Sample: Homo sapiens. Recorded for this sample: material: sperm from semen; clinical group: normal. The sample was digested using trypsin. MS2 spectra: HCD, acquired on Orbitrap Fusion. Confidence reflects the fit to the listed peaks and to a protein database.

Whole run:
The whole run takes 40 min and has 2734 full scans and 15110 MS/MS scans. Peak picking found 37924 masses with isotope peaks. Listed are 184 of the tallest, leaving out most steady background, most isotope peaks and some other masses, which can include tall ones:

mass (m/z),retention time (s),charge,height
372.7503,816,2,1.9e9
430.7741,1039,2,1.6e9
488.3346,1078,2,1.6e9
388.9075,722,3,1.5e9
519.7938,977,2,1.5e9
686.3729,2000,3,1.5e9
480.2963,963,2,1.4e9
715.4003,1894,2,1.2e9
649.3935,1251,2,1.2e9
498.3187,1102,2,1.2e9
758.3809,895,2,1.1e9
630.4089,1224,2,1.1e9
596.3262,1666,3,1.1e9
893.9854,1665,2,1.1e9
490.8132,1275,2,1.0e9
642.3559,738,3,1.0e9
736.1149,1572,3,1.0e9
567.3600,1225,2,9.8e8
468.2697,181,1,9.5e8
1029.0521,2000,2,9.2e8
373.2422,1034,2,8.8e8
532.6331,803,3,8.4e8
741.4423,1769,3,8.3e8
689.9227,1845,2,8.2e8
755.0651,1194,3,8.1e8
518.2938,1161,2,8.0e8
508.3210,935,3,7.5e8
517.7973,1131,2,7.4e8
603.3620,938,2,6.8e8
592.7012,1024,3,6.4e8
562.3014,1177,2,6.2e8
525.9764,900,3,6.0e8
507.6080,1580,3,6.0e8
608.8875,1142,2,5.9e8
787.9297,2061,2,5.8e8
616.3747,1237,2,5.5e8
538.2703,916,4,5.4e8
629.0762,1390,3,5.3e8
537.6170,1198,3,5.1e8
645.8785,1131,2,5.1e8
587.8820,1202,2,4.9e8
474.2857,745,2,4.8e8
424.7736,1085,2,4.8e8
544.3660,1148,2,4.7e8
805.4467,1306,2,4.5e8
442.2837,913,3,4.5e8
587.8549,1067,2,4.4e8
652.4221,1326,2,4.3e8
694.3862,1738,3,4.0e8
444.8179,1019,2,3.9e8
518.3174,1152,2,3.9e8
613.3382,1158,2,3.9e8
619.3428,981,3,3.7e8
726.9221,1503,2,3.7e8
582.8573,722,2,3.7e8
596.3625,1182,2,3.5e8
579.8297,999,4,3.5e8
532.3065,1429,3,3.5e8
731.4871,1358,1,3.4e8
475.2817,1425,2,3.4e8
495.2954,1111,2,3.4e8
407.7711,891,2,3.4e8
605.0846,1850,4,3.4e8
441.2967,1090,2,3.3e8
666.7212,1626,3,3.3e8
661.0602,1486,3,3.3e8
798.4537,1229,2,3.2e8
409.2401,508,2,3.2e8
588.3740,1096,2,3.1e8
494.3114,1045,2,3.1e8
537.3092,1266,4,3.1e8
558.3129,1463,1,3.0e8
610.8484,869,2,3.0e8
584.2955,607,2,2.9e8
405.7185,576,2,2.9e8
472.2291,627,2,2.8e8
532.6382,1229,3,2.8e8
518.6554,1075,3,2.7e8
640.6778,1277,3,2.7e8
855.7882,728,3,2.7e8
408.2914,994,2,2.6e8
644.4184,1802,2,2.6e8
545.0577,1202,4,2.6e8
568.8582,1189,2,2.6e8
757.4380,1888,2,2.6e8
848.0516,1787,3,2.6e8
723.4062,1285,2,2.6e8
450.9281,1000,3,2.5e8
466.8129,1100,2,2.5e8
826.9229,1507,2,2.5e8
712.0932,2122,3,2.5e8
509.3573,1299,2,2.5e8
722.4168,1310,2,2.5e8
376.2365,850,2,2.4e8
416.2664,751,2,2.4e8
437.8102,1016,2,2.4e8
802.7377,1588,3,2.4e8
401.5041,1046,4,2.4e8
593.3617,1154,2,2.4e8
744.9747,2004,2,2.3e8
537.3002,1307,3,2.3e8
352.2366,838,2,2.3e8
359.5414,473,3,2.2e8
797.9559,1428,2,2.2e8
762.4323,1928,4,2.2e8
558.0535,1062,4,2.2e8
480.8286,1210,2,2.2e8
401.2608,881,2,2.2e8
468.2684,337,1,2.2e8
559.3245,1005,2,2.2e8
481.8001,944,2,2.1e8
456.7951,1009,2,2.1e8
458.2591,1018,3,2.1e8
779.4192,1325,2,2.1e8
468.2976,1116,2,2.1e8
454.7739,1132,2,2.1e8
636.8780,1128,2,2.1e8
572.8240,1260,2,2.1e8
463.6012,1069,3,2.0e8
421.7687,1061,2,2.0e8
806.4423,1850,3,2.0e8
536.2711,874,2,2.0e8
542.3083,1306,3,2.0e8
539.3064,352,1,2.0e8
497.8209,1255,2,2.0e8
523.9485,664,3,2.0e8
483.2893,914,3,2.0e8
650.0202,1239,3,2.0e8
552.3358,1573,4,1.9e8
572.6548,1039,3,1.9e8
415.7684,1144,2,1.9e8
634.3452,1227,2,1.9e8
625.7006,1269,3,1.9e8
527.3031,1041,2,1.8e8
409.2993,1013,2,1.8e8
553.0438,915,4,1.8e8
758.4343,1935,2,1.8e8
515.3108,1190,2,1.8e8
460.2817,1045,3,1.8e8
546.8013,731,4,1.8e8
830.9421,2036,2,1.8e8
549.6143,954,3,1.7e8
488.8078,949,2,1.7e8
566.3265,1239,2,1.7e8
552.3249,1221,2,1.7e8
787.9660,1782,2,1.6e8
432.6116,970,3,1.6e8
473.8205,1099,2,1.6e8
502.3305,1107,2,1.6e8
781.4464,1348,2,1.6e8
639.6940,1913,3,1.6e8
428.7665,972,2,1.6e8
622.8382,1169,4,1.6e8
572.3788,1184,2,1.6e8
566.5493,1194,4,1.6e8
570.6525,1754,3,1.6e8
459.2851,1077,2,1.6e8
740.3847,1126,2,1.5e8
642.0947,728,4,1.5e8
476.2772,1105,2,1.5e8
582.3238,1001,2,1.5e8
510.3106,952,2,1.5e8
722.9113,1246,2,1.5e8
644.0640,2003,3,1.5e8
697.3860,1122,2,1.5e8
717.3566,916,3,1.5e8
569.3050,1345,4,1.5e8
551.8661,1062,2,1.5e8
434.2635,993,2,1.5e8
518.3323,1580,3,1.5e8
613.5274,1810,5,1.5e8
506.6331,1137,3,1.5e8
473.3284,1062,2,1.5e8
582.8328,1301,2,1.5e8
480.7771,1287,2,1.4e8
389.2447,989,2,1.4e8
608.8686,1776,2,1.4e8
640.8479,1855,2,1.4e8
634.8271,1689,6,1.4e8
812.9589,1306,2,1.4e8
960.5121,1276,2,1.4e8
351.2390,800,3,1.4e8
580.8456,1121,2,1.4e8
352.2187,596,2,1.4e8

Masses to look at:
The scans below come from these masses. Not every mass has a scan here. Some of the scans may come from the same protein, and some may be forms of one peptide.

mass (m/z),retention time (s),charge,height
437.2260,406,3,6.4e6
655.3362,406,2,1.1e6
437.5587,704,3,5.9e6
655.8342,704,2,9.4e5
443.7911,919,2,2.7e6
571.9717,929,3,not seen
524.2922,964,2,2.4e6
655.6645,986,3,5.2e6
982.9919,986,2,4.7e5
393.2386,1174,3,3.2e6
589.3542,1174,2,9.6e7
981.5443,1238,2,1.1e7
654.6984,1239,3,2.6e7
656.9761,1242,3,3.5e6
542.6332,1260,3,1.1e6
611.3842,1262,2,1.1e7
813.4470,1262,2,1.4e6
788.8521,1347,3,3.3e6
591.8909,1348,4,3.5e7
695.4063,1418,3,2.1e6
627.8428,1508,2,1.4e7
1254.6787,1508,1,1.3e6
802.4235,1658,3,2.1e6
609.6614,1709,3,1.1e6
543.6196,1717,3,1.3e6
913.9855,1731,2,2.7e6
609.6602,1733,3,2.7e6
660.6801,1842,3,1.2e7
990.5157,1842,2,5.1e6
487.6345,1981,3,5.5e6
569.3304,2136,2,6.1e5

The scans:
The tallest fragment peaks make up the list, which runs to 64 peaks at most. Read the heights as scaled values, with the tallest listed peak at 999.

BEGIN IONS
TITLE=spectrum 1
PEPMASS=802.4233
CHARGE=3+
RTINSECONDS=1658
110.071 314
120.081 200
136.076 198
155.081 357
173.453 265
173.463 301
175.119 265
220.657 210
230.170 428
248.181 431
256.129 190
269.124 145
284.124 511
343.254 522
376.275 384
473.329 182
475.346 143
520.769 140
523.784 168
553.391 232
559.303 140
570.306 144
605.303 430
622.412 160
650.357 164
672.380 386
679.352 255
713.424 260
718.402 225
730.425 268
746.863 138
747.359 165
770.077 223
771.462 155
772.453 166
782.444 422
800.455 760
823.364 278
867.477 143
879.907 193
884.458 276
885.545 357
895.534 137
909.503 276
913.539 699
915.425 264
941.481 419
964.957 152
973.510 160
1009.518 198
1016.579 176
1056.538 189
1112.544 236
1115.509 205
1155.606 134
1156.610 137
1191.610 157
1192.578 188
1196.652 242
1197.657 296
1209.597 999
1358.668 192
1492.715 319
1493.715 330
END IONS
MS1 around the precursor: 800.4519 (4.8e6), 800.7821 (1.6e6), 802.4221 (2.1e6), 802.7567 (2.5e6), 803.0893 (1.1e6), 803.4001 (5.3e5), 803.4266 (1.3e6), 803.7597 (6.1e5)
Best match: (+229.16)-LPLC(+57.02)SLPGEPGNGPDQQLQR, confident, 99%
Source protein: Ataxin-7-like protein 3B (ATXN7L3B, Q96GX2)
Identified fragments: 1209.597 (y11); 800.455 (b5); 913.539 (b6); 343.254 (b1); 284.124 (int. PGE); 605.303 (y11++); 230.170 (cleaved tag); 782.444 (b5-H2O); 941.481 (y8); 672.380 (y5); 155.081 (int. PG); 885.545 (a6); 1493.715 (y14 M+1); 1492.715 (y14); 1197.657 (b9 M+1); 884.458 (y7); 175.119 (y1); 713.424 (b4); 1196.652 (b9); 1112.544 (y10); 553.391 (b3); 1192.578 (y11-NH3); 747.359 (y14++ M+1); 269.124 (int. PGN); 746.863 (y14++); 895.534 (b6-H2O)

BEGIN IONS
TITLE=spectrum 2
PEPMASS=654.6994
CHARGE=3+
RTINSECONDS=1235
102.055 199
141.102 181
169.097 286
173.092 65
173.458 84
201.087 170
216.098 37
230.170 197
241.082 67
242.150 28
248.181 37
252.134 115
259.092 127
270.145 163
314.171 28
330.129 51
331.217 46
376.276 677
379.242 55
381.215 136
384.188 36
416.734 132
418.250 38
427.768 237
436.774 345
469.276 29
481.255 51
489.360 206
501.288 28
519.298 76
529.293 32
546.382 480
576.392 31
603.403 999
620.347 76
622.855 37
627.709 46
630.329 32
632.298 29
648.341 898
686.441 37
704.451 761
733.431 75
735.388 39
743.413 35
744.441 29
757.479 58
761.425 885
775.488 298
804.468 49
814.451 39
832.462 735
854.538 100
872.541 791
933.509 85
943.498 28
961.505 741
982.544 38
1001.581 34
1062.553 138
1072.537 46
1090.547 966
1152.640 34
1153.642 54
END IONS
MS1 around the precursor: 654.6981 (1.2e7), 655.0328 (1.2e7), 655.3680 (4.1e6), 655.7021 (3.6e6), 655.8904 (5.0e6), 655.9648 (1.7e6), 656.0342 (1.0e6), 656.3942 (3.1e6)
Best match: (+229.16)-TSTELAEEPATGGIK(+229.16), confident, 99%
Source protein: Golgi-associated RAB2 interactor protein 4 (GARIN4, Q8IYT1)
Identified fragments: 603.403 (y4); 1090.547 (b8); 648.341 (b4); 761.425 (b5); 872.541 (y7); 704.451 (y5); 961.505 (b7); 832.462 (b6); 376.276 (y1); 546.382 (y3); 436.774 (y7++); 775.488 (y6); 169.097 (int. PA); 427.768 (y7-H2O++); 489.360 (y2); 102.055 (Imm-E); 230.170 (cleaved tag); 141.102 (int. PA-CO); 201.087 (int. AE); 270.145 (int. PAT); 1062.553 (a8); 259.092 (int. EE); 252.134 (int. PAT-H2O); 854.538 (y7-H2O); 933.509 (a7); 620.347 (a4); 519.298 (b3); 733.431 (a5); 241.082 (int. EE-H2O); 173.092 (int. AT); 757.479 (y6-H2O); 379.242 (y6-H2O++); 330.129 (int. AEE); 804.468 (a6); 331.217 (b1); 1072.537 (b8-H2O); 814.451 (b6-H2O); 418.250 (b2); 686.441 (y5-H2O); 216.098 (int. TGG); 384.188 (int. PATGG); 743.413 (b5-H2O); 1001.581 (y8); 630.329 (b4-H2O); 943.498 (b7-H2O); 314.171 (int. ELA)

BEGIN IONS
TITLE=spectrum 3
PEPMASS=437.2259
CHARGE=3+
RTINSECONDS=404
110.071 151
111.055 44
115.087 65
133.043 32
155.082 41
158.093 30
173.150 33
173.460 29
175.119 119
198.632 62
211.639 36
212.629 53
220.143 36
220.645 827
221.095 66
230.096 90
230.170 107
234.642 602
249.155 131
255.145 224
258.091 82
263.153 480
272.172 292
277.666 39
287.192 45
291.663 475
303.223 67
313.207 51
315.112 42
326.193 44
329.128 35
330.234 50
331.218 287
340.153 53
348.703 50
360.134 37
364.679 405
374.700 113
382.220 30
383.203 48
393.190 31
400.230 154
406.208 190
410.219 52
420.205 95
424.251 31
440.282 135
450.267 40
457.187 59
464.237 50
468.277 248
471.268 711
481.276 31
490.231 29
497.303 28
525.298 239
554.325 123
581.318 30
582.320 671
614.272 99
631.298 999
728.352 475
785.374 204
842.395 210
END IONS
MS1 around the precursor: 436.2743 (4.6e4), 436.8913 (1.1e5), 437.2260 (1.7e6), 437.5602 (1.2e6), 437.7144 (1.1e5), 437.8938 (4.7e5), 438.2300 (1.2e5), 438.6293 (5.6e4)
Best match: (+229.16)-THGGPC(+57.02)AQPR, confident, 99%
Source protein: Stabilizer of axonemal microtubules 3 (SAXO3, A0A1B0GTJ6)
Identified fragments: 631.298 (y5); 471.268 (y4); 582.320 (b4); 234.642 (b2++); 263.153 (b3++); 728.352 (y6); 291.663 (b4++); 364.679 (y6++); 272.172 (y2); 331.218 (b1); 468.277 (b2); 525.298 (b3); 255.145 (y2-NH3); 842.395 (y8); 785.374 (y7); 400.230 (y3); 110.071 (Imm-H); 440.282 (a2); 554.325 (a4); 175.119 (y1); 230.170 (cleaved tag); 614.272 (y5-NH3); 420.205 (b6++); 230.096 (int. PC(+57.02)-CO); 258.091 (int. PC(+57.02)); 303.223 (a1); 457.187 (int. PC(+57.02)AQ); 383.203 (y3-NH3); 315.112 (int. GPC(+57.02)); 155.082 (int. GP); 450.267 (b2-H2O); 360.134 (int. C(+57.02)AQ); 329.128 (int. PC(+57.02)A); 133.043 (Imm-C(cam)); 393.190 (y7++); 158.093 (y1-NH3); 382.220 (y3-H2O); 490.231 (y9++); 497.303 (a3)

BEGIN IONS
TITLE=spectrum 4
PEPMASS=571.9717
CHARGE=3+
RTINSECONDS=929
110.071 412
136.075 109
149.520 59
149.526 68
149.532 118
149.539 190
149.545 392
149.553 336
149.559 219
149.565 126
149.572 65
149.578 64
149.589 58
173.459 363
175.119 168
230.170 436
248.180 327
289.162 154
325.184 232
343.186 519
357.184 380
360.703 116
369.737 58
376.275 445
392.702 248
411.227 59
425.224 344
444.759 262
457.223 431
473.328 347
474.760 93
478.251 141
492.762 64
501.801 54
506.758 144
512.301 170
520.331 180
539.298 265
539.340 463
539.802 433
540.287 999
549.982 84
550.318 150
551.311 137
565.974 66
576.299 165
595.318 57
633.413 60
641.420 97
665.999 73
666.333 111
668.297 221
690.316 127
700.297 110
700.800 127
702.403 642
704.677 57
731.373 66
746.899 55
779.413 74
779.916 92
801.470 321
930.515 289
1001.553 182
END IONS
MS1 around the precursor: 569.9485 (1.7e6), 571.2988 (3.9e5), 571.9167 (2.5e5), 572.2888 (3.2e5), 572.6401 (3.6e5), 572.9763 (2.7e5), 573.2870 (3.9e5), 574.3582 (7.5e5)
Best match: (+229.16)-AM(+15.99)QHAEVYYK(+229.16), confident, 99%
Source protein: Protein PBDC1 (PBDC1, Q9BVG4)
Identified fragments: 702.403 (y3); 539.340 (y2); 376.275 (y1); 230.170 (cleaved tag); 457.223 (b6++); 110.071 (Imm-H); 357.184 (b4++); 801.470 (y4); 930.515 (y5); 392.702 (b5++); 1001.553 (y6); 512.301 (b3-CH4SO); 576.299 (b3); 506.758 (b7++); 136.075 (Imm-Y); 565.974 (precursor-H2O+++); 492.762 (y6-NH3++)

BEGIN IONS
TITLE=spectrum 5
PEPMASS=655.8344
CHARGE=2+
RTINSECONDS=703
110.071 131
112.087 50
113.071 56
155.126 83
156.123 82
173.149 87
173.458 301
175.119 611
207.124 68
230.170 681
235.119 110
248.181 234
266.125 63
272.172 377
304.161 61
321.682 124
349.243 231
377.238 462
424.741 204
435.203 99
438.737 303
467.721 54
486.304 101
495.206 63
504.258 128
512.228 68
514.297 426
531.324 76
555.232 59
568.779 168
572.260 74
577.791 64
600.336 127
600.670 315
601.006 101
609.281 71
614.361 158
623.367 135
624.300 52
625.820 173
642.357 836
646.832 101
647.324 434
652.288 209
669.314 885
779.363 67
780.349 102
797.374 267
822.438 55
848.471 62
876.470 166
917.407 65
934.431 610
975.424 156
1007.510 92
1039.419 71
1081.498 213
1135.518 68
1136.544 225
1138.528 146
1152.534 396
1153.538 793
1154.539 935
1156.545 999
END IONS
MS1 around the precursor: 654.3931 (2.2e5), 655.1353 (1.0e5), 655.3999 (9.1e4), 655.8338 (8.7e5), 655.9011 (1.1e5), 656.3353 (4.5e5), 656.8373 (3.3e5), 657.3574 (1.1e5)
Best match: (+229.16)-FHQPHMER, confident, 99%
Source protein: Kelch-like protein 10 (KLHL10, Q6JEL2)
Identified fragments: 669.314 (y5); 642.357 (b3); 230.170 (cleaved tag); 175.119 (y1); 934.431 (y7); 377.238 (b1); 647.324 (precursor-NH3++); 514.297 (b2); 438.737 (b5++); 797.374 (y6); 349.243 (a1); 1136.544 (b7); 652.288 (y5-NH3); 568.779 (b7++); 876.470 (b5); 614.361 (a3); 110.071 (Imm-H); 504.258 (b6++); 235.119 (int. PH); 780.349 (y6-NH3); 486.304 (a2); 646.832 (precursor-H2O++); 435.203 (y3); 1007.510 (b6); 572.260 (y4); 207.124 (int. PH-CO); 779.363 (y6-H2O); 917.407 (y7-NH3); 266.125 (int. HQ); 848.471 (a5); 304.161 (y2); 555.232 (y4-NH3); 467.721 (y7++); 112.087 (Imm-R-NH3)

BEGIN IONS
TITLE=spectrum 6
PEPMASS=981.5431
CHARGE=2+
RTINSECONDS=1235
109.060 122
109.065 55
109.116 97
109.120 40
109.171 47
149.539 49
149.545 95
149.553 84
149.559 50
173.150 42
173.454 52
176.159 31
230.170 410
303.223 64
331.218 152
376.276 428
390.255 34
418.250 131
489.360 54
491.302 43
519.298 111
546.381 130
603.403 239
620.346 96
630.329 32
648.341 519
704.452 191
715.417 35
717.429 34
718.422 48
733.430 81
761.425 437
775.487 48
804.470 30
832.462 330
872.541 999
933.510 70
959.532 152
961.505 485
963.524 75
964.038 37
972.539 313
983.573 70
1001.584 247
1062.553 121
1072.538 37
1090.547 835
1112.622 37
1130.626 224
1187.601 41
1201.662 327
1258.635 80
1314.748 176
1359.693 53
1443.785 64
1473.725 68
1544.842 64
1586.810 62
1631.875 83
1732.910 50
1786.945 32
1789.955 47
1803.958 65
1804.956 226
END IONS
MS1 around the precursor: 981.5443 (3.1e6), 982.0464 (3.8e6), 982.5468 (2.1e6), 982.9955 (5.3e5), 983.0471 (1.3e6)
The same neutral mass as scan 2, at another charge and at about the same time. Shared peaks include scan 2's y1, y2, y3, y4, y5, y6, y7 and y8.
Best match: (+229.16)-TSTELAEEPATGGIK(+229.16), confident, 99%
Source protein: Golgi-associated RAB2 interactor protein 4 (GARIN4, Q8IYT1)
Identified fragments: 872.541 (y7); 1090.547 (b8); 648.341 (b4); 961.505 (b7); 761.425 (b5); 376.276 (y1); 230.170 (cleaved tag); 832.462 (b6); 1201.662 (y10); 972.539 (precursor-H2O++); 1001.584 (y8); 603.403 (y4); 1130.626 (y9); 704.452 (y5); 1314.748 (y11); 331.218 (b1); 418.250 (b2); 546.381 (y3); 1062.553 (a8); 519.298 (b3); 620.346 (a4); 1631.875 (y14); 733.430 (a5); 1258.635 (b10); 983.573 (y8-H2O); 933.510 (a7); 1473.725 (b13); 1443.785 (y12); 1544.842 (y13); 303.223 (a1); 1586.810 (b14); 489.360 (y2); 1359.693 (b11); 775.487 (y6); 491.302 (a3); 1187.601 (b9); 1112.622 (y9-H2O); 1072.538 (b8-H2O); 390.255 (a2); 630.329 (b4-H2O); 804.470 (a6)

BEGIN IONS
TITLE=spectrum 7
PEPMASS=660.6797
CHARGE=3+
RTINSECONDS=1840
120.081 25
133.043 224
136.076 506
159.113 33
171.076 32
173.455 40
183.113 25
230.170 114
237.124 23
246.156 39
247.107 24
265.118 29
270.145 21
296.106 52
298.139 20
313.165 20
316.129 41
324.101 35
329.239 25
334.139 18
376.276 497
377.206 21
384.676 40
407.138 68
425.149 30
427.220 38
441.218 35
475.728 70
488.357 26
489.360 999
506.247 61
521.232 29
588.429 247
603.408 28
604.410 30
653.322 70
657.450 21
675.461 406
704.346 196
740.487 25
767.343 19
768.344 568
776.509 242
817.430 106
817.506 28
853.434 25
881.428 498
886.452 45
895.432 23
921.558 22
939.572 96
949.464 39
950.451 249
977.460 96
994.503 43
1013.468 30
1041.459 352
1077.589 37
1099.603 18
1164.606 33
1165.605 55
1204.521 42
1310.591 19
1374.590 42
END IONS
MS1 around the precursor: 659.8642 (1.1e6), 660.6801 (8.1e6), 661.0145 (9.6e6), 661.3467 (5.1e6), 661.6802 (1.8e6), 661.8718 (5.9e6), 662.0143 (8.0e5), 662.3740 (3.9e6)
Best match: (+229.16)-M(+15.99)EFDIC(+57.02)YTSVLK(+229.16), confident, 99%
Source protein: Phosphoglycerate mutase 2 (PGAM2, P15259)
Identified fragments: 489.360 (y2); 768.344 (b4); 136.076 (Imm-Y); 881.428 (b5); 376.276 (y1); 675.461 (y4); 1041.459 (b6); 588.429 (y3); 776.509 (y5); 133.043 (Imm-C(cam)); 704.346 (b4-CH4SO); 230.170 (cleaved tag); 817.430 (b5-CH4SO); 939.572 (y6); 977.460 (b6-CH4SO); 653.322 (b3); 407.138 (int. C(+57.02)YT-H2O); 506.247 (b2); 296.106 (int. C(+57.02)Y-CO); 1374.590 (b9-H2O); 1204.521 (b7); 324.101 (int. C(+57.02)Y); 425.149 (int. C(+57.02)YT); 1013.468 (a6); 265.118 (int. YT); 853.434 (a5); 120.081 (Imm-F); 247.107 (int. YT-H2O); 237.124 (int. YT-CO); 921.558 (y6-H2O); 377.206 (b1); 657.450 (y4-H2O); 1099.603 (y7)

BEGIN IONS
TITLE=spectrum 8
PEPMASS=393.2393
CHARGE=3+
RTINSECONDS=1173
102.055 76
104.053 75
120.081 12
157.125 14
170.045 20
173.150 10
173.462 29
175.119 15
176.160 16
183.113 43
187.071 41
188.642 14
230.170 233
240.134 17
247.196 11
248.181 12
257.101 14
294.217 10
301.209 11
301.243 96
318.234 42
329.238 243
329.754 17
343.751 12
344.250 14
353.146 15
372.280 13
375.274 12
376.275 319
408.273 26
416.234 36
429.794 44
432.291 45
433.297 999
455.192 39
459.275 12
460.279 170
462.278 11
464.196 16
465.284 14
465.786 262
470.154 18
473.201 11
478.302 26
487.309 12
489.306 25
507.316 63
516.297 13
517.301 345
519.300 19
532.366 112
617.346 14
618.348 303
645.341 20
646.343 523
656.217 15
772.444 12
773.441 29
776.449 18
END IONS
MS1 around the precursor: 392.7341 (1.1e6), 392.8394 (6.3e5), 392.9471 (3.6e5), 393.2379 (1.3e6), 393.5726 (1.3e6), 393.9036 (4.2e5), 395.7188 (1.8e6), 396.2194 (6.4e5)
Best match: (+229.16)-VMGEVGK(+229.16), confident, 99%
Source protein: ATP-citrate synthase (ACLY, P53396)
Identified fragments: 433.297 (y2); 646.343 (b4); 517.301 (b3); 376.275 (y1); 618.348 (a4); 329.238 (b1); 230.170 (cleaved tag); 460.279 (b2); 532.366 (y3); 301.243 (a1); 102.055 (Imm-E); 104.053 (Imm-M); 187.071 (int. GE); 416.234 (y6-H2O++); 489.306 (a3); 188.642 (y1++)

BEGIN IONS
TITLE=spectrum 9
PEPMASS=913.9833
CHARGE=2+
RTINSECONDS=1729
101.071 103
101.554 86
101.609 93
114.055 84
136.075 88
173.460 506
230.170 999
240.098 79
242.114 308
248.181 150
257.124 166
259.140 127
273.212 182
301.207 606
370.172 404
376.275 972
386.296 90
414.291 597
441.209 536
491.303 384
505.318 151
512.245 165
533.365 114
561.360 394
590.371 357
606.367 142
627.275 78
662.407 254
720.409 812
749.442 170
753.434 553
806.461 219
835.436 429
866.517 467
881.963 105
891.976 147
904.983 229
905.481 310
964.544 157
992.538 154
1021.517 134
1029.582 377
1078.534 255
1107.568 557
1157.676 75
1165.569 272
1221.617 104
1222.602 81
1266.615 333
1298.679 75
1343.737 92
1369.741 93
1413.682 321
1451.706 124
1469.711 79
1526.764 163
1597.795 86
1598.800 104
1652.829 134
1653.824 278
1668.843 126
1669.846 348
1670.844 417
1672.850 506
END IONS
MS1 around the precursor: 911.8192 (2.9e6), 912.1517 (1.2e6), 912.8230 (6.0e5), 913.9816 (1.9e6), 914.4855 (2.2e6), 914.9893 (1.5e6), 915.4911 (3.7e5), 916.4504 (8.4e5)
Best match: (+229.16)-ALFTSGWN(+0.98)NTEK(+229.16), probable, 90%
Source protein: Kelch-like protein 10 (KLHL10, Q6JEL2)
Identified fragments: 230.170 (cleaved tag); 376.275 (y1); 720.409 (y4); 301.207 (b1); 414.291 (b2); 1107.568 (b8); 835.436 (y5); 561.360 (b3); 1266.615 (y9); 1413.682 (y10); 905.481 (precursor-NH3++); 1165.569 (y8); 1078.534 (y7); 662.407 (b4); 904.983 (precursor-H2O++); 806.461 (b6); 273.212 (a1); 749.442 (b5); 1526.764 (y11); 964.544 (a7); 992.538 (b7); 505.318 (y2); 606.367 (y3); 1021.517 (y6); 1451.706 (b11); 533.365 (a3); 1221.617 (b9); 386.296 (a2)

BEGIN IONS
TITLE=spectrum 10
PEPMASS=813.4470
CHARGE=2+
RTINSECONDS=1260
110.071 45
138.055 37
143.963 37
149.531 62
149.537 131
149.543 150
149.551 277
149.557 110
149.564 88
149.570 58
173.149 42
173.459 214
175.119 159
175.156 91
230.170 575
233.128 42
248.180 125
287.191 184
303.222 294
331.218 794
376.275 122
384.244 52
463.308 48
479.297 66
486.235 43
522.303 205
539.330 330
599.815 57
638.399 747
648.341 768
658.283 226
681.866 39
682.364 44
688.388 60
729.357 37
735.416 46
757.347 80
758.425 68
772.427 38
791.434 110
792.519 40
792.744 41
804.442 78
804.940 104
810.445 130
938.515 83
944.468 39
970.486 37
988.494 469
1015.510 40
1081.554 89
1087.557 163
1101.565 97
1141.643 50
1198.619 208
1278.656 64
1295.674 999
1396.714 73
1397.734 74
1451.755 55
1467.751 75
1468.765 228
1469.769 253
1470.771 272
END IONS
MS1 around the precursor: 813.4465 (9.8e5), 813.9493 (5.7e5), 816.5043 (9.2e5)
Best match: (+229.16)-TPPYQGDVPPGIR, confident, 99%
Source protein: Isoform EP2D of Sperm-associated antigen 11B (SPAG11B, Q08648-4)
Identified fragments: 1295.674 (y12); 331.218 (b1); 648.341 (y12++); 638.399 (y6); 230.170 (cleaved tag); 988.494 (b7); 539.330 (y5); 303.222 (a1); 658.283 (int. PPYQGD); 1198.619 (y11); 522.303 (y5-NH3); 1087.557 (b8); 175.119 (y1); 810.445 (y8); 804.940 (precursor-NH3++); 1101.565 (y10); 804.442 (precursor-H2O++); 1278.656 (y12-NH3); 688.388 (b4); 599.815 (y11++); 735.416 (y7-H2O); 486.235 (int. PPYQ); 970.486 (b7-H2O)

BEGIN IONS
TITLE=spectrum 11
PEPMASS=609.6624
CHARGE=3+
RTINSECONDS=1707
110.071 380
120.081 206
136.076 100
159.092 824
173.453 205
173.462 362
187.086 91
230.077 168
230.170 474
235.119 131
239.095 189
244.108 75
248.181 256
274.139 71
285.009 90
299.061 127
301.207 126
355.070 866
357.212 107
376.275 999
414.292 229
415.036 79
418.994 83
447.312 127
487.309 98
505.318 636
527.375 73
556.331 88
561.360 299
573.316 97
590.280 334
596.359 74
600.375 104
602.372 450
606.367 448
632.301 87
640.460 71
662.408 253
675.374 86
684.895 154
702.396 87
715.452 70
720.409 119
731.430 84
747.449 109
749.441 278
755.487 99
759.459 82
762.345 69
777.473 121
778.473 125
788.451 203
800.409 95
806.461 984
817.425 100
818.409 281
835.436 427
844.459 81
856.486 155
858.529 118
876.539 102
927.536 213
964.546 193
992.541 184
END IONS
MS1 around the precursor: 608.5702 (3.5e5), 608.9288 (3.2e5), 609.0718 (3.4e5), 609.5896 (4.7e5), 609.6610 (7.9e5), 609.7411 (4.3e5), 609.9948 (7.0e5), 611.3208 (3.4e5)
Same neutral mass as scan 9, in a different charge state and at about the same time. Recurring here: scan 9's b5, b6, b7, y1, y2, y3, y4 and y5.
Best match: (+229.16)-ALFTSGWN(+0.98)NTEK(+229.16), probable, 85%
Source protein: Kelch-like protein 10 (KLHL10, Q6JEL2)
Identified fragments: 376.275 (y1); 806.461 (b6); 159.092 (Imm-W); 505.318 (y2); 230.170 (cleaved tag); 606.367 (y3); 835.436 (y5); 561.360 (b3); 818.409 (y5-NH3); 749.441 (b5); 662.408 (b4); 414.292 (b2); 120.081 (Imm-F); 788.451 (b6-H2O); 964.546 (a7); 992.541 (b7); 230.077 (int. N(+0.98)N); 301.207 (b1); 720.409 (y4); 817.425 (y5-H2O); 487.309 (y2-H2O); 702.396 (y4-H2O); 731.430 (b5-H2O); 244.108 (int. GW)

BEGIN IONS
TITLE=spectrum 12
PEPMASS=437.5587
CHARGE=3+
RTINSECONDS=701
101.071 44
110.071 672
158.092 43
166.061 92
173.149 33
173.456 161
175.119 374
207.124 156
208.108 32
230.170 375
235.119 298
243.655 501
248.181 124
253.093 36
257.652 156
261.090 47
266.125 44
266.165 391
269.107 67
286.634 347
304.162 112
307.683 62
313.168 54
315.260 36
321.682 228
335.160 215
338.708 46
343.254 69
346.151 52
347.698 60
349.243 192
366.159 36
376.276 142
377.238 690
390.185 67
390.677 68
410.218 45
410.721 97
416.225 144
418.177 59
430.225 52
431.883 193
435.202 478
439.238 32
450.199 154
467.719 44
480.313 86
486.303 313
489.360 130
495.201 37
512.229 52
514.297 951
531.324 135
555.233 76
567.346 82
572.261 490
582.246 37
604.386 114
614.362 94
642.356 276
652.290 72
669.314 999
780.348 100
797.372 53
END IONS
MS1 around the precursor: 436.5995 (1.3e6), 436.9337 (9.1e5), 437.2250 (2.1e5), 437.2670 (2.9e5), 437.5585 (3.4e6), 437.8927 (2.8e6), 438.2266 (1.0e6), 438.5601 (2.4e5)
The same neutral mass as scan 5, at another charge and at about the same time. Shared peaks include scan 5's b3, y1, y2, y3, y4, y5, y6 and y7++.
Best match: (+229.16)-FHQPHMER, confident, 99%
Source protein: Kelch-like protein 10 (KLHL10, Q6JEL2)
Identified fragments: 669.314 (y5); 514.297 (b2); 377.238 (b1); 110.071 (Imm-H); 572.261 (y4); 435.202 (y3); 230.170 (cleaved tag); 175.119 (y1); 286.634 (y4++); 486.303 (a2); 235.119 (int. PH); 642.356 (b3); 321.682 (b3++); 335.160 (y5++); 431.883 (precursor-NH3+++); 349.243 (a1); 207.124 (int. PH-CO); 257.652 (b2++); 304.162 (y2); 780.348 (y6-NH3); 614.362 (a3); 555.233 (y4-NH3); 652.290 (y5-NH3); 390.677 (y6-NH3++); 269.107 (int. HM); 390.185 (y6-H2O++); 418.177 (y3-NH3); 313.168 (b3-NH3++); 797.372 (y6); 430.225 (b5-NH3++); 261.090 (int. ME); 467.719 (y7++); 101.071 (Imm-Q); 266.125 (int. HQ); 158.092 (y1-NH3); 495.201 (int. PHME); 366.159 (int. PHM)

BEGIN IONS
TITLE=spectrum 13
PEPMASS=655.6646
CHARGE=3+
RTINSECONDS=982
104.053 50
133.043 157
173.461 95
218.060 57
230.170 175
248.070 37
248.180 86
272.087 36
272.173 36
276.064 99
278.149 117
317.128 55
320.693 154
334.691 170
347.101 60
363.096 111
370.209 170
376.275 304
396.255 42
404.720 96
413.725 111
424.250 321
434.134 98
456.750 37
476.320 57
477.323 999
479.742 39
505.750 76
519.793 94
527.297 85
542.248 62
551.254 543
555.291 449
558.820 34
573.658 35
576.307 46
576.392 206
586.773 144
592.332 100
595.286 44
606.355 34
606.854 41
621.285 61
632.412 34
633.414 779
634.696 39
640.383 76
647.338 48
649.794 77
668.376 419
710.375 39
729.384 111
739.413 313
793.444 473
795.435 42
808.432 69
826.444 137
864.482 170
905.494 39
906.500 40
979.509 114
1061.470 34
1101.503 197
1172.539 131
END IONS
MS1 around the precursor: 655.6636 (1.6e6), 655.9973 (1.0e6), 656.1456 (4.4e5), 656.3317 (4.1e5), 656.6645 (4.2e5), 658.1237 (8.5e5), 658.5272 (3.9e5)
Best match: (+229.16)-GHMIASC(+57.02)DAC(+57.02)GVTK(+229.16), confident, 99%
Source protein: Sperm-associated antigen 16 protein (SPAG16, Q8N0X2)
Identified fragments: 477.323 (y2); 633.414 (y4); 551.254 (b8++); 793.444 (y5); 555.291 (b3); 668.376 (b4); 424.250 (b2); 739.413 (b5); 376.275 (y1); 576.392 (y3); 1101.503 (b8); 230.170 (cleaved tag); 334.691 (b4++); 864.482 (y6); 370.209 (b5++); 133.043 (Imm-C(cam)); 586.773 (b9++); 826.444 (b6); 1172.539 (b9); 278.149 (b3++); 979.509 (y7); 363.096 (int. SC(+57.02)D); 413.725 (b6++); 276.064 (int. C(+57.02)D); 434.134 (int. ASC(+57.02)D); 404.720 (b6-H2O++); 527.297 (a3); 640.383 (a4); 808.432 (b6-H2O); 542.248 (b8-H2O++); 347.101 (int. C(+57.02)DA); 218.060 (int. C(+57.02)G); 317.128 (int. C(+57.02)GV); 104.053 (Imm-M); 396.255 (a2); 248.070 (int. SC(+57.02))

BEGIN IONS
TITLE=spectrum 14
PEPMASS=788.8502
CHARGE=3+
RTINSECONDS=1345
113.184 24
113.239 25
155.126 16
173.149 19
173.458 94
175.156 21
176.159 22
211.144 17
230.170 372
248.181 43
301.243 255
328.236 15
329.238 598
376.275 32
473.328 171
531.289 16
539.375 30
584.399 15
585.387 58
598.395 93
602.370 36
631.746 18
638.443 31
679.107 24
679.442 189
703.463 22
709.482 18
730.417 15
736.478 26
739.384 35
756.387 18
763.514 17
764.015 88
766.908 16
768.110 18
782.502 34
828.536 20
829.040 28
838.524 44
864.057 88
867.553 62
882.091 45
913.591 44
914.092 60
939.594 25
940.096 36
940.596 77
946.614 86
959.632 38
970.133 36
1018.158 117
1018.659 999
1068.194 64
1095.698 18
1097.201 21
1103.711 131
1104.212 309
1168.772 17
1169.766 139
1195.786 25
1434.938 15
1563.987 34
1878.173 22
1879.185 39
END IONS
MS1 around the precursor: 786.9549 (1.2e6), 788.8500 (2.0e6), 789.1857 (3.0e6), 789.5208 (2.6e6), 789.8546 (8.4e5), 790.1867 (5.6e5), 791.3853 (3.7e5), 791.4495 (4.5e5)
Best match: (+229.16)-VPLVAEK(+229.16)PLK(+229.16)EPK(+229.16), confident, 99%
Source protein: Glycine--tRNA ligase (GARS1, P41250)
Identified fragments: 1018.659 (y12++); 329.238 (b1); 230.170 (cleaved tag); 301.243 (a1); 679.442 (y12+++); 473.328 (y2); 1169.766 (y6); 598.395 (b7++); 764.015 (y7++); 864.057 (y9++); 946.614 (b11++); 867.553 (int. PLVAEK(+229.16)); 914.092 (y10++ M+1); 585.387 (y6++); 882.091 (b10++); 913.591 (y10++); 838.524 (b6); 959.632 (y4); 602.370 (y3); 970.133 (y11++); 376.275 (y1); 638.443 (b4); 539.375 (b3); 829.040 (y8++ M+1); 1195.786 (b7); 703.463 (b9++); 828.536 (y8++); 709.482 (b5); 211.144 (int. PL)

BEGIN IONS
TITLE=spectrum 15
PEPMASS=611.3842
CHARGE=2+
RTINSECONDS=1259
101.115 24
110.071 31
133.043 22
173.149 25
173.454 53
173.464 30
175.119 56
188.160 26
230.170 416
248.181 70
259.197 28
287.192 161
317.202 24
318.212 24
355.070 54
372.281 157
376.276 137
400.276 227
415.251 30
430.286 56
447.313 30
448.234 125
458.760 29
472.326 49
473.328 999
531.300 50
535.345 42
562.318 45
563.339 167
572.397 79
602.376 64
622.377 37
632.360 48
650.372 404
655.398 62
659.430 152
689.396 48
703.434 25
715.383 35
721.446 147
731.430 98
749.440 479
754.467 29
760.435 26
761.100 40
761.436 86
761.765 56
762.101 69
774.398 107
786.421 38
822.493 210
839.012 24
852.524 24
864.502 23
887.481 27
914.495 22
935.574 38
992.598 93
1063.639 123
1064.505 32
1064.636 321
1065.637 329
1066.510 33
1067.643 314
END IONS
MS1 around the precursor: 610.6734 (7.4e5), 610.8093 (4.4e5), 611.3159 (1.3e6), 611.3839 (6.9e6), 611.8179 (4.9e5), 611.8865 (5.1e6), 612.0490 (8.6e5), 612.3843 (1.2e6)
Best match: (+229.16)-GIYSVPK(+229.16), confident, 99%
Source protein: Stabilizer of axonemal microtubules 3 (SAXO3, A0A1B0GTJ6)
Identified fragments: 473.328 (y2); 749.440 (b5); 230.170 (cleaved tag); 650.372 (b4); 400.276 (b2); 822.493 (y5); 563.339 (b3); 287.192 (b1); 372.281 (a2); 659.430 (y4); 721.446 (a5); 376.276 (y1); 731.430 (b5-H2O); 572.397 (y3); 602.376 (precursor-H2O++); 632.360 (b4-H2O); 535.345 (a3); 935.574 (y6); 622.377 (a4); 259.197 (a1)

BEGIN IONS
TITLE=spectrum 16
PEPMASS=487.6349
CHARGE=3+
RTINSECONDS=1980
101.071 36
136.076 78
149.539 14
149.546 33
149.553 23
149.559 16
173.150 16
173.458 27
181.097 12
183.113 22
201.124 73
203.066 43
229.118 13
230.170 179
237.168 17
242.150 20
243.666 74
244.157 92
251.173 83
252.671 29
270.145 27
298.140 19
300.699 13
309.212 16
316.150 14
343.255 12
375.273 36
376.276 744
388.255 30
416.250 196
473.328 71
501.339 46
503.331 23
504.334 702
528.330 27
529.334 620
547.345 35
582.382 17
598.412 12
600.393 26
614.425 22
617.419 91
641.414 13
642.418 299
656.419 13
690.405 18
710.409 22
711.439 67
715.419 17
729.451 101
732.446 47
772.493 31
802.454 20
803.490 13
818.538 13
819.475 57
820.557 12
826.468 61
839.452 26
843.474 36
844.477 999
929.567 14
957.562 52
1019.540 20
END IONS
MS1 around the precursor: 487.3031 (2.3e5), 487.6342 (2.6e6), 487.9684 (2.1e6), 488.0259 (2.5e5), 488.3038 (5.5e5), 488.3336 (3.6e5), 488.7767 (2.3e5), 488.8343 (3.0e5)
Best match: (+229.16)-LPQEFLQK(+229.16), likely, 75%
Source protein: Cyclin-dependent kinase 18 (CDK18, Q07002), if the peptide is right
Identified fragments: 844.477 (b5); 376.276 (y1); 504.334 (y2); 230.170 (cleaved tag); 244.157 (y2-NH3++); 617.419 (y3); 826.468 (b5-H2O); 957.562 (b6); 101.071 (Imm-Q); 252.671 (y2++); 600.393 (y3-NH3); 242.150 (int. LQ); 309.212 (y3++); 929.567 (a6); 300.699 (y3-NH3++); 343.255 (b1)

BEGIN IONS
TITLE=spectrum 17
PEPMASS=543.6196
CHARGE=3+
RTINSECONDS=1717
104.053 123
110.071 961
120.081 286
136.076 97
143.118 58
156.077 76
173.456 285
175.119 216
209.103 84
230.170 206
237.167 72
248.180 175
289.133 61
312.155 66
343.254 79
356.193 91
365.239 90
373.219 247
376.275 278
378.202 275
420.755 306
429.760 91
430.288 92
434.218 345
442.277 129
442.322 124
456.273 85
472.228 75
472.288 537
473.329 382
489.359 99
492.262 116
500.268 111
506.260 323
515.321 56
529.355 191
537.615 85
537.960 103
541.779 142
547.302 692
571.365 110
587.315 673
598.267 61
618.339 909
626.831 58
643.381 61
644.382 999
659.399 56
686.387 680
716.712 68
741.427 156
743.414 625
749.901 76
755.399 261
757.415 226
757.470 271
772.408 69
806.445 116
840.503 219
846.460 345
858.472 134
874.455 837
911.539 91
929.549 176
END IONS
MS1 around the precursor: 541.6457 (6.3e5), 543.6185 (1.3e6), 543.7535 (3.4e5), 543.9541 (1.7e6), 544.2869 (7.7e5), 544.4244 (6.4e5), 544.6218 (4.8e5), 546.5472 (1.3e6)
Best match: (+229.16)-LVEDGMHALGAMR, confident, 99%
Source protein: Vacuolar fusion protein MON1 homolog B (MON1B, Q7L1V2)
Identified fragments: 110.071 (Imm-H); 618.339 (y6); 874.455 (b6); 547.302 (y5); 686.387 (b4); 743.414 (b5); 434.218 (y4); 846.460 (a6); 506.260 (b7++); 378.202 (y7++); 755.399 (y7); 175.119 (y1); 230.170 (cleaved tag); 541.779 (b8++); 442.322 (b2); 104.053 (Imm-M); 571.365 (b3); 537.615 (precursor-H2O+++); 209.103 (int. HA); 343.254 (b1); 289.133 (y2-NH3); 626.831 (b10++)

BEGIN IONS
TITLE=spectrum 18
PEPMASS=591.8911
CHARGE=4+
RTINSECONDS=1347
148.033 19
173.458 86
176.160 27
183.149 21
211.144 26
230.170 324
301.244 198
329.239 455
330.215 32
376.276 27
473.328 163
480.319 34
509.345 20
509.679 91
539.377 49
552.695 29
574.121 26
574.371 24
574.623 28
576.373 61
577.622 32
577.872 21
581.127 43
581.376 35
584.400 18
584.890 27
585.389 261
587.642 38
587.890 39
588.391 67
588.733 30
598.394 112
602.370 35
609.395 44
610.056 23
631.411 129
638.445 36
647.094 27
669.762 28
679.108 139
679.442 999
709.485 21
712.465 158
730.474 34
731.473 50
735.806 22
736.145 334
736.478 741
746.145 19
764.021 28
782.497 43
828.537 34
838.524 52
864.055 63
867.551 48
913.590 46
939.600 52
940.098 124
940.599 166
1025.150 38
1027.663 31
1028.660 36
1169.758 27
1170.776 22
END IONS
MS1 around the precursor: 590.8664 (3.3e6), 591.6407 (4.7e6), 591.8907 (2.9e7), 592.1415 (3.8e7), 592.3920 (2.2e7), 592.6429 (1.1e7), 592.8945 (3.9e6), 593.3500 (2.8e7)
Same neutral mass as scan 14, in a different charge state and at about the same time. The peaks in common include that scan's y3, y6, y6++, y7++, y8++, y9++, y10++ and y12+++.
Best match: (+229.16)-VPLVAEK(+229.16)PLK(+229.16)EPK(+229.16), confident, 99%
Source protein: Glycine--tRNA ligase (GARS1, P41250)
Identified fragments: 679.442 (y12+++); 329.239 (b1); 230.170 (cleaved tag); 585.389 (y6++); 301.244 (a1); 473.328 (y2); 631.411 (b11+++); 598.394 (b7++); 509.679 (y7+++); 588.391 (b10+++); 864.055 (y9++); 576.373 (y9+++); 838.524 (b6); 539.377 (b3); 867.551 (int. PLVAEK(+229.16)); 913.590 (y10++); 609.395 (y10+++); 638.445 (b4); 602.370 (y3); 480.319 (y4++); 828.537 (y8++); 552.695 (y8+++); 764.021 (y7++); 376.276 (y1); 647.094 (y11+++); 1169.758 (y6); 211.144 (int. PL); 709.485 (b5); 183.149 (int. PL-CO)

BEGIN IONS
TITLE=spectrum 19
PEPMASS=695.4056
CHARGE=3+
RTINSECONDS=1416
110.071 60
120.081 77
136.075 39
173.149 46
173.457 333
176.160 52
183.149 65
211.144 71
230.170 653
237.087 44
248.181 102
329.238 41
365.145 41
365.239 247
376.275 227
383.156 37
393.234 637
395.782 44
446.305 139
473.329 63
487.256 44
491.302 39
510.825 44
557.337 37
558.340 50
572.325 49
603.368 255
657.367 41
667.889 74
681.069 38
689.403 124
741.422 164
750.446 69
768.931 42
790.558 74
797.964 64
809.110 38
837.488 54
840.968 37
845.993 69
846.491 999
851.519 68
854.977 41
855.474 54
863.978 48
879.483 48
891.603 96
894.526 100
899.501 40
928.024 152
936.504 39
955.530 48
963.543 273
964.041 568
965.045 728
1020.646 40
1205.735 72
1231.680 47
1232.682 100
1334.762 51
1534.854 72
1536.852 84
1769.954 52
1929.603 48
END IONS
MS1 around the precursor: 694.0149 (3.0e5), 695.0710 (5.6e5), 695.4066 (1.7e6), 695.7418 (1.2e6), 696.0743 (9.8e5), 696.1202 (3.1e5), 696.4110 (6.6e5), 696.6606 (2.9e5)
Best match: (+229.16)-YPLFEGQETGK(+229.16)K(+229.16), confident, 99%
Source protein: Glycine--tRNA ligase (GARS1, P41250)
Identified fragments: 846.491 (y11++); 230.170 (cleaved tag); 393.234 (b1); 603.368 (b3); 365.239 (a1); 376.275 (y1); 741.422 (y9++); 446.305 (y4++); 689.403 (precursor-H2O+++); 891.603 (y4); 120.081 (Imm-F); 790.558 (y3); 667.889 (y8++); 1205.735 (y7); 211.144 (int. PL); 750.446 (b4); 183.149 (int. PL-CO); 797.964 (y10++); 855.474 (b11++ M+1); 837.488 (y11-H2O++); 1334.762 (y8); 879.483 (b5); 510.825 (y5++); 395.782 (y3++); 487.256 (int. PLFE); 854.977 (b11++); 1020.646 (y5); 936.504 (b6); 136.075 (Imm-Y)

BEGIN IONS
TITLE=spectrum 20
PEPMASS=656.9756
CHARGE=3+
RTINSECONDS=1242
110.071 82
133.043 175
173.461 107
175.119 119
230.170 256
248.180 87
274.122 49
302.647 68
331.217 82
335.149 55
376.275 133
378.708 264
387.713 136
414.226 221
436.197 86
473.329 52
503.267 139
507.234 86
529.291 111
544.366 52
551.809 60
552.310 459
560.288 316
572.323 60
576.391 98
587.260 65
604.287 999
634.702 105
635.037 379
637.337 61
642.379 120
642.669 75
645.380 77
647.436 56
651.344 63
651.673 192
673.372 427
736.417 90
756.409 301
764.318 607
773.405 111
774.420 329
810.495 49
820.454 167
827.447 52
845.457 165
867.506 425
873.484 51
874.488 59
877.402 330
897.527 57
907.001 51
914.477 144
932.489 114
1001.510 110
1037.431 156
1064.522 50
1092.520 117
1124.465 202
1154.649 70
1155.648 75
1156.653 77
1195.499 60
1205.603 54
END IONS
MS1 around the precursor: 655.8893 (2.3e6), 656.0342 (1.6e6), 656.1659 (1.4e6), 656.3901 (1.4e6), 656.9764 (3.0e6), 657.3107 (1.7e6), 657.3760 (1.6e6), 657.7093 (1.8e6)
Best match: (+229.16)-SADGLTASC(+57.02)LC(+57.02)PATC(+57.02)R, confident, 99%
Source protein: Agrin (AGRN, O00468)
Identified fragments: 604.287 (y5); 764.318 (y6); 673.372 (b5); 877.402 (y7); 774.420 (b6); 560.288 (b4); 756.409 (b6-H2O); 230.170 (cleaved tag); 1124.465 (y9); 133.043 (Imm-C(cam)); 845.457 (b7); 1037.431 (y8); 914.477 (b8-H2O); 503.267 (b3); 175.119 (y1); 1092.520 (b9); 932.489 (b8); 507.234 (y4); 436.197 (y3); 645.380 (a5); 302.647 (y5++); 587.260 (y5-NH3); 1195.499 (y10); 335.149 (y2); 1205.603 (b10); 827.447 (b7-H2O); 1064.522 (a9); 274.122 (int. C(+57.02)L)

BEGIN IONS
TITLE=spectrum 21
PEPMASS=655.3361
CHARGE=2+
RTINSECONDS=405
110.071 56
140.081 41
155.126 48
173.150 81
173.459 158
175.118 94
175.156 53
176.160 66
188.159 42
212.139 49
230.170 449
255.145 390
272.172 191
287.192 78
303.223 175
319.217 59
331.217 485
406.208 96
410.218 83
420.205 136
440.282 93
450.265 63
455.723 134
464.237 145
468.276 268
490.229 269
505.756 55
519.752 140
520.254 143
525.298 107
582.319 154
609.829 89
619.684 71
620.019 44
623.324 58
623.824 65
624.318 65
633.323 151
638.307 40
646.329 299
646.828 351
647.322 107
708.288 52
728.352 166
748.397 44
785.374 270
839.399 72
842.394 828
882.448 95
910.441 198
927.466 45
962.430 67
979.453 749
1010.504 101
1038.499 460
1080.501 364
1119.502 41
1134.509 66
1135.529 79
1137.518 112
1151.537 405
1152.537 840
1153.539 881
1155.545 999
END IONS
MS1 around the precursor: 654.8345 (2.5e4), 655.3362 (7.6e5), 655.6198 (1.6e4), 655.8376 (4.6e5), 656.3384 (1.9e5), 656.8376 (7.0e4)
The same neutral mass as scan 3, at another charge and at about the same time. Shared peaks include scan 3's b4, b6++, y1, y2, y6, y7, y8 and y9++.
Best match: (+229.16)-THGGPC(+57.02)AQPR, confident, 99%
Source protein: Stabilizer of axonemal microtubules 3 (SAXO3, A0A1B0GTJ6)
Identified fragments: 842.394 (y8); 979.453 (y9); 331.217 (b1); 1038.499 (b8); 230.170 (cleaved tag); 255.145 (y2-NH3); 646.828 (precursor-H2O++ M+1); 646.329 (precursor-H2O++); 785.374 (y7); 490.229 (y9++); 468.276 (b2); 910.441 (b7); 272.172 (y2); 303.223 (a1); 728.352 (y6); 582.319 (b4); 520.254 (b8++ M+1); 519.752 (b8++); 420.205 (b6++); 455.723 (b7++); 525.298 (b3); 1010.504 (a8); 882.448 (a7); 175.118 (y1); 440.282 (a2); 839.399 (b6); 962.430 (y9-NH3); 450.265 (b2-H2O); 110.071 (Imm-H)

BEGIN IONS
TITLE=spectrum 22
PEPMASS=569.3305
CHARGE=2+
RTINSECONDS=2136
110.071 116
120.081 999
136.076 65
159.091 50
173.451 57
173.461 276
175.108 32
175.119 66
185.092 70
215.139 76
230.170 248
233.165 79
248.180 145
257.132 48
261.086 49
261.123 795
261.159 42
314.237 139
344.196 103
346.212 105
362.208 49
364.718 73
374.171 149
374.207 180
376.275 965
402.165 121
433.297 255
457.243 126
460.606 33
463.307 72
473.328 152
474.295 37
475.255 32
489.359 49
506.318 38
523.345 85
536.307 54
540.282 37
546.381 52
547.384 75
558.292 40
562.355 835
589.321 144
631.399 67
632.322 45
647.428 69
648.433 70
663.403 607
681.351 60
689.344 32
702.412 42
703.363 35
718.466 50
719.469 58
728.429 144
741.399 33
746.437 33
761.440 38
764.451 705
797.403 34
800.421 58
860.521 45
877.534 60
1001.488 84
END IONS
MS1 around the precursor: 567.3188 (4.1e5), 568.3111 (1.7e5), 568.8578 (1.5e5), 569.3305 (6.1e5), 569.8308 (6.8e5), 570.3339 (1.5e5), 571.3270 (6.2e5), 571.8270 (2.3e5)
Best match: (+42.01)-AFLTTWK(+229.16), confident, 99%
Source protein: Isoform 4 of Tetratricopeptide repeat protein 39A (TTC39A, Q5SRH9-4)
Identified fragments: 120.081 (Imm-F); 376.275 (y1); 562.355 (y2); 261.123 (b2); 764.451 (y4); 663.403 (y3); 230.170 (cleaved tag); 374.207 (b3); 457.243 (b4-H2O); 346.212 (a3); 344.196 (int. FLT-H2O); 233.165 (int. FL-CO); 215.139 (int. LT); 877.534 (y5); 159.091 (Imm-W); 362.208 (int. FLT); 261.159 (int. FL); 558.292 (b5-H2O); 746.437 (y4-H2O); 475.255 (b4)

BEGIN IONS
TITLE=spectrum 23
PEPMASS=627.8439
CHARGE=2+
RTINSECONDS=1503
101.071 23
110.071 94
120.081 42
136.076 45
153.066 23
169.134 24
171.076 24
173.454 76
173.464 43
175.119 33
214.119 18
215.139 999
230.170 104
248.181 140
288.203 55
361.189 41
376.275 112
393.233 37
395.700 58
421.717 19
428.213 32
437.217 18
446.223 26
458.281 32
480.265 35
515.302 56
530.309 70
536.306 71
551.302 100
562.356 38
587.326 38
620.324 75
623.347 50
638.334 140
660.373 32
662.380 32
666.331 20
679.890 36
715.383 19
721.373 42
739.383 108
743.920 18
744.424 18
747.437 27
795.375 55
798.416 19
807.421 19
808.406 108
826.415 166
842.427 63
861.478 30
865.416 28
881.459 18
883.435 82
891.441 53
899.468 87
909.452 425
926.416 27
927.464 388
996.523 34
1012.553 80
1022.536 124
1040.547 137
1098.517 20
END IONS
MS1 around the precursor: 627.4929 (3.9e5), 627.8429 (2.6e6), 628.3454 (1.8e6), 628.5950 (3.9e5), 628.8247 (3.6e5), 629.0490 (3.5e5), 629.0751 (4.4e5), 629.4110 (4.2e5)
Best match: (+229.16)-YSASTSTLPV, confident, 99%
Source protein: Kelch-like protein 10 (KLHL10, Q6JEL2)
Identified fragments: 215.139 (y2); 909.452 (b7-H2O); 927.464 (b7); 826.415 (b6); 638.334 (b4); 1040.547 (b8); 1022.536 (b8-H2O); 808.406 (b6-H2O); 739.383 (b5); 230.170 (cleaved tag); 551.302 (b3); 899.468 (a7); 1012.553 (a8); 620.324 (b4-H2O); 136.076 (Imm-Y); 721.373 (b5-H2O); 393.233 (b1); 480.265 (b2); 798.416 (a6)

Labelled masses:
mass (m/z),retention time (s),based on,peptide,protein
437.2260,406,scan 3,(+229.16)-THGGPC(+57.02)AQPR,SAXO3
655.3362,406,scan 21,(+229.16)-THGGPC(+57.02)AQPR,SAXO3
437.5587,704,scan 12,(+229.16)-FHQPHMER,KLHL10
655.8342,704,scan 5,(+229.16)-FHQPHMER,KLHL10
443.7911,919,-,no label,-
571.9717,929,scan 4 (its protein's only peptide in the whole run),(+229.16)-AM(+15.99)QHAEVYYK(+229.16),PBDC1 (rests on one peptide)
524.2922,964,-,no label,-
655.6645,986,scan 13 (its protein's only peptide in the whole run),(+229.16)-GHMIASC(+57.02)DAC(+57.02)GVTK(+229.16),SPAG16 (rests on one peptide)
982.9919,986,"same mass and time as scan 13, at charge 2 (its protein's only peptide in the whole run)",(+229.16)-GHMIASC(+57.02)DAC(+57.02)GVTK(+229.16),SPAG16 (rests on one peptide)
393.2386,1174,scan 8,(+229.16)-VMGEVGK(+229.16),ACLY
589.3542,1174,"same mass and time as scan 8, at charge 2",(+229.16)-VMGEVGK(+229.16),ACLY
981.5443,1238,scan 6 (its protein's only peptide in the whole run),(+229.16)-TSTELAEEPATGGIK(+229.16),GARIN4 (rests on one peptide)
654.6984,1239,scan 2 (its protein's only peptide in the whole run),(+229.16)-TSTELAEEPATGGIK(+229.16),GARIN4 (rests on one peptide)
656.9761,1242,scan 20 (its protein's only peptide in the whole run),(+229.16)-SADGLTASC(+57.02)LC(+57.02)PATC(+57.02)R,AGRN (rests on one peptide)
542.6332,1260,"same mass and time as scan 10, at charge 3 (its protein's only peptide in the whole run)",(+229.16)-TPPYQGDVPPGIR,SPAG11B (rests on one peptide)
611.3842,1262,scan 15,(+229.16)-GIYSVPK(+229.16),SAXO3
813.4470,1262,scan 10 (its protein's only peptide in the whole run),(+229.16)-TPPYQGDVPPGIR,SPAG11B (rests on one peptide)
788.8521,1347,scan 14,(+229.16)-VPLVAEK(+229.16)PLK(+229.16)EPK(+229.16),GARS1
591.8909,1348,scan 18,(+229.16)-VPLVAEK(+229.16)PLK(+229.16)EPK(+229.16),GARS1
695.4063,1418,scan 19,(+229.16)-YPLFEGQETGK(+229.16)K(+229.16),GARS1
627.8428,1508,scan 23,(+229.16)-YSASTSTLPV,KLHL10
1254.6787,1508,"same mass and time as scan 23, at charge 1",(+229.16)-YSASTSTLPV,KLHL10
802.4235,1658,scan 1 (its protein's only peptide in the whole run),(+229.16)-LPLC(+57.02)SLPGEPGNGPDQQLQR,ATXN7L3B (rests on one peptide)
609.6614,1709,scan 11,(+229.16)-ALFTSGWN(+0.98)NTEK(+229.16),KLHL10
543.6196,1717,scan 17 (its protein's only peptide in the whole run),(+229.16)-LVEDGMHALGAMR,MON1B (rests on one peptide)
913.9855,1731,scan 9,(+229.16)-ALFTSGWN(+0.98)NTEK(+229.16),KLHL10
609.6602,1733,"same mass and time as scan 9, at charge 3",(+229.16)-ALFTSGWN(+0.98)NTEK(+229.16),KLHL10
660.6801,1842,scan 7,(+229.16)-M(+15.99)EFDIC(+57.02)YTSVLK(+229.16),PGAM2
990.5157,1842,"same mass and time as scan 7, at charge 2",(+229.16)-M(+15.99)EFDIC(+57.02)YTSVLK(+229.16),PGAM2
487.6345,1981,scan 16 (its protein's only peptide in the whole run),(+229.16)-LPQEFLQK(+229.16) (uncertain),"CDK18, if the peptide is right (rests on one peptide)"
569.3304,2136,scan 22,(+42.01)-AFLTTWK(+229.16),TTC39A

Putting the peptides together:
- Scans 3, 15 and 21: 2 peptides of Stabilizer of axonemal microtubules 3 (SAXO3, A0A1B0GTJ6). These scans cover residues 86-95 and 311-317 of its 334 residues.
- Scans 5, 9, 11, 12 and 23: 3 peptides of Kelch-like protein 10 (KLHL10, Q6JEL2). These scans cover residues 12-19, 66-77 and 599-608 of its 608 residues.
- Scans 14, 18 and 19: 2 peptides of Glycine--tRNA ligase (GARS1, P41250). These scans cover residues 478-490 and 723-734 of its 739 residues.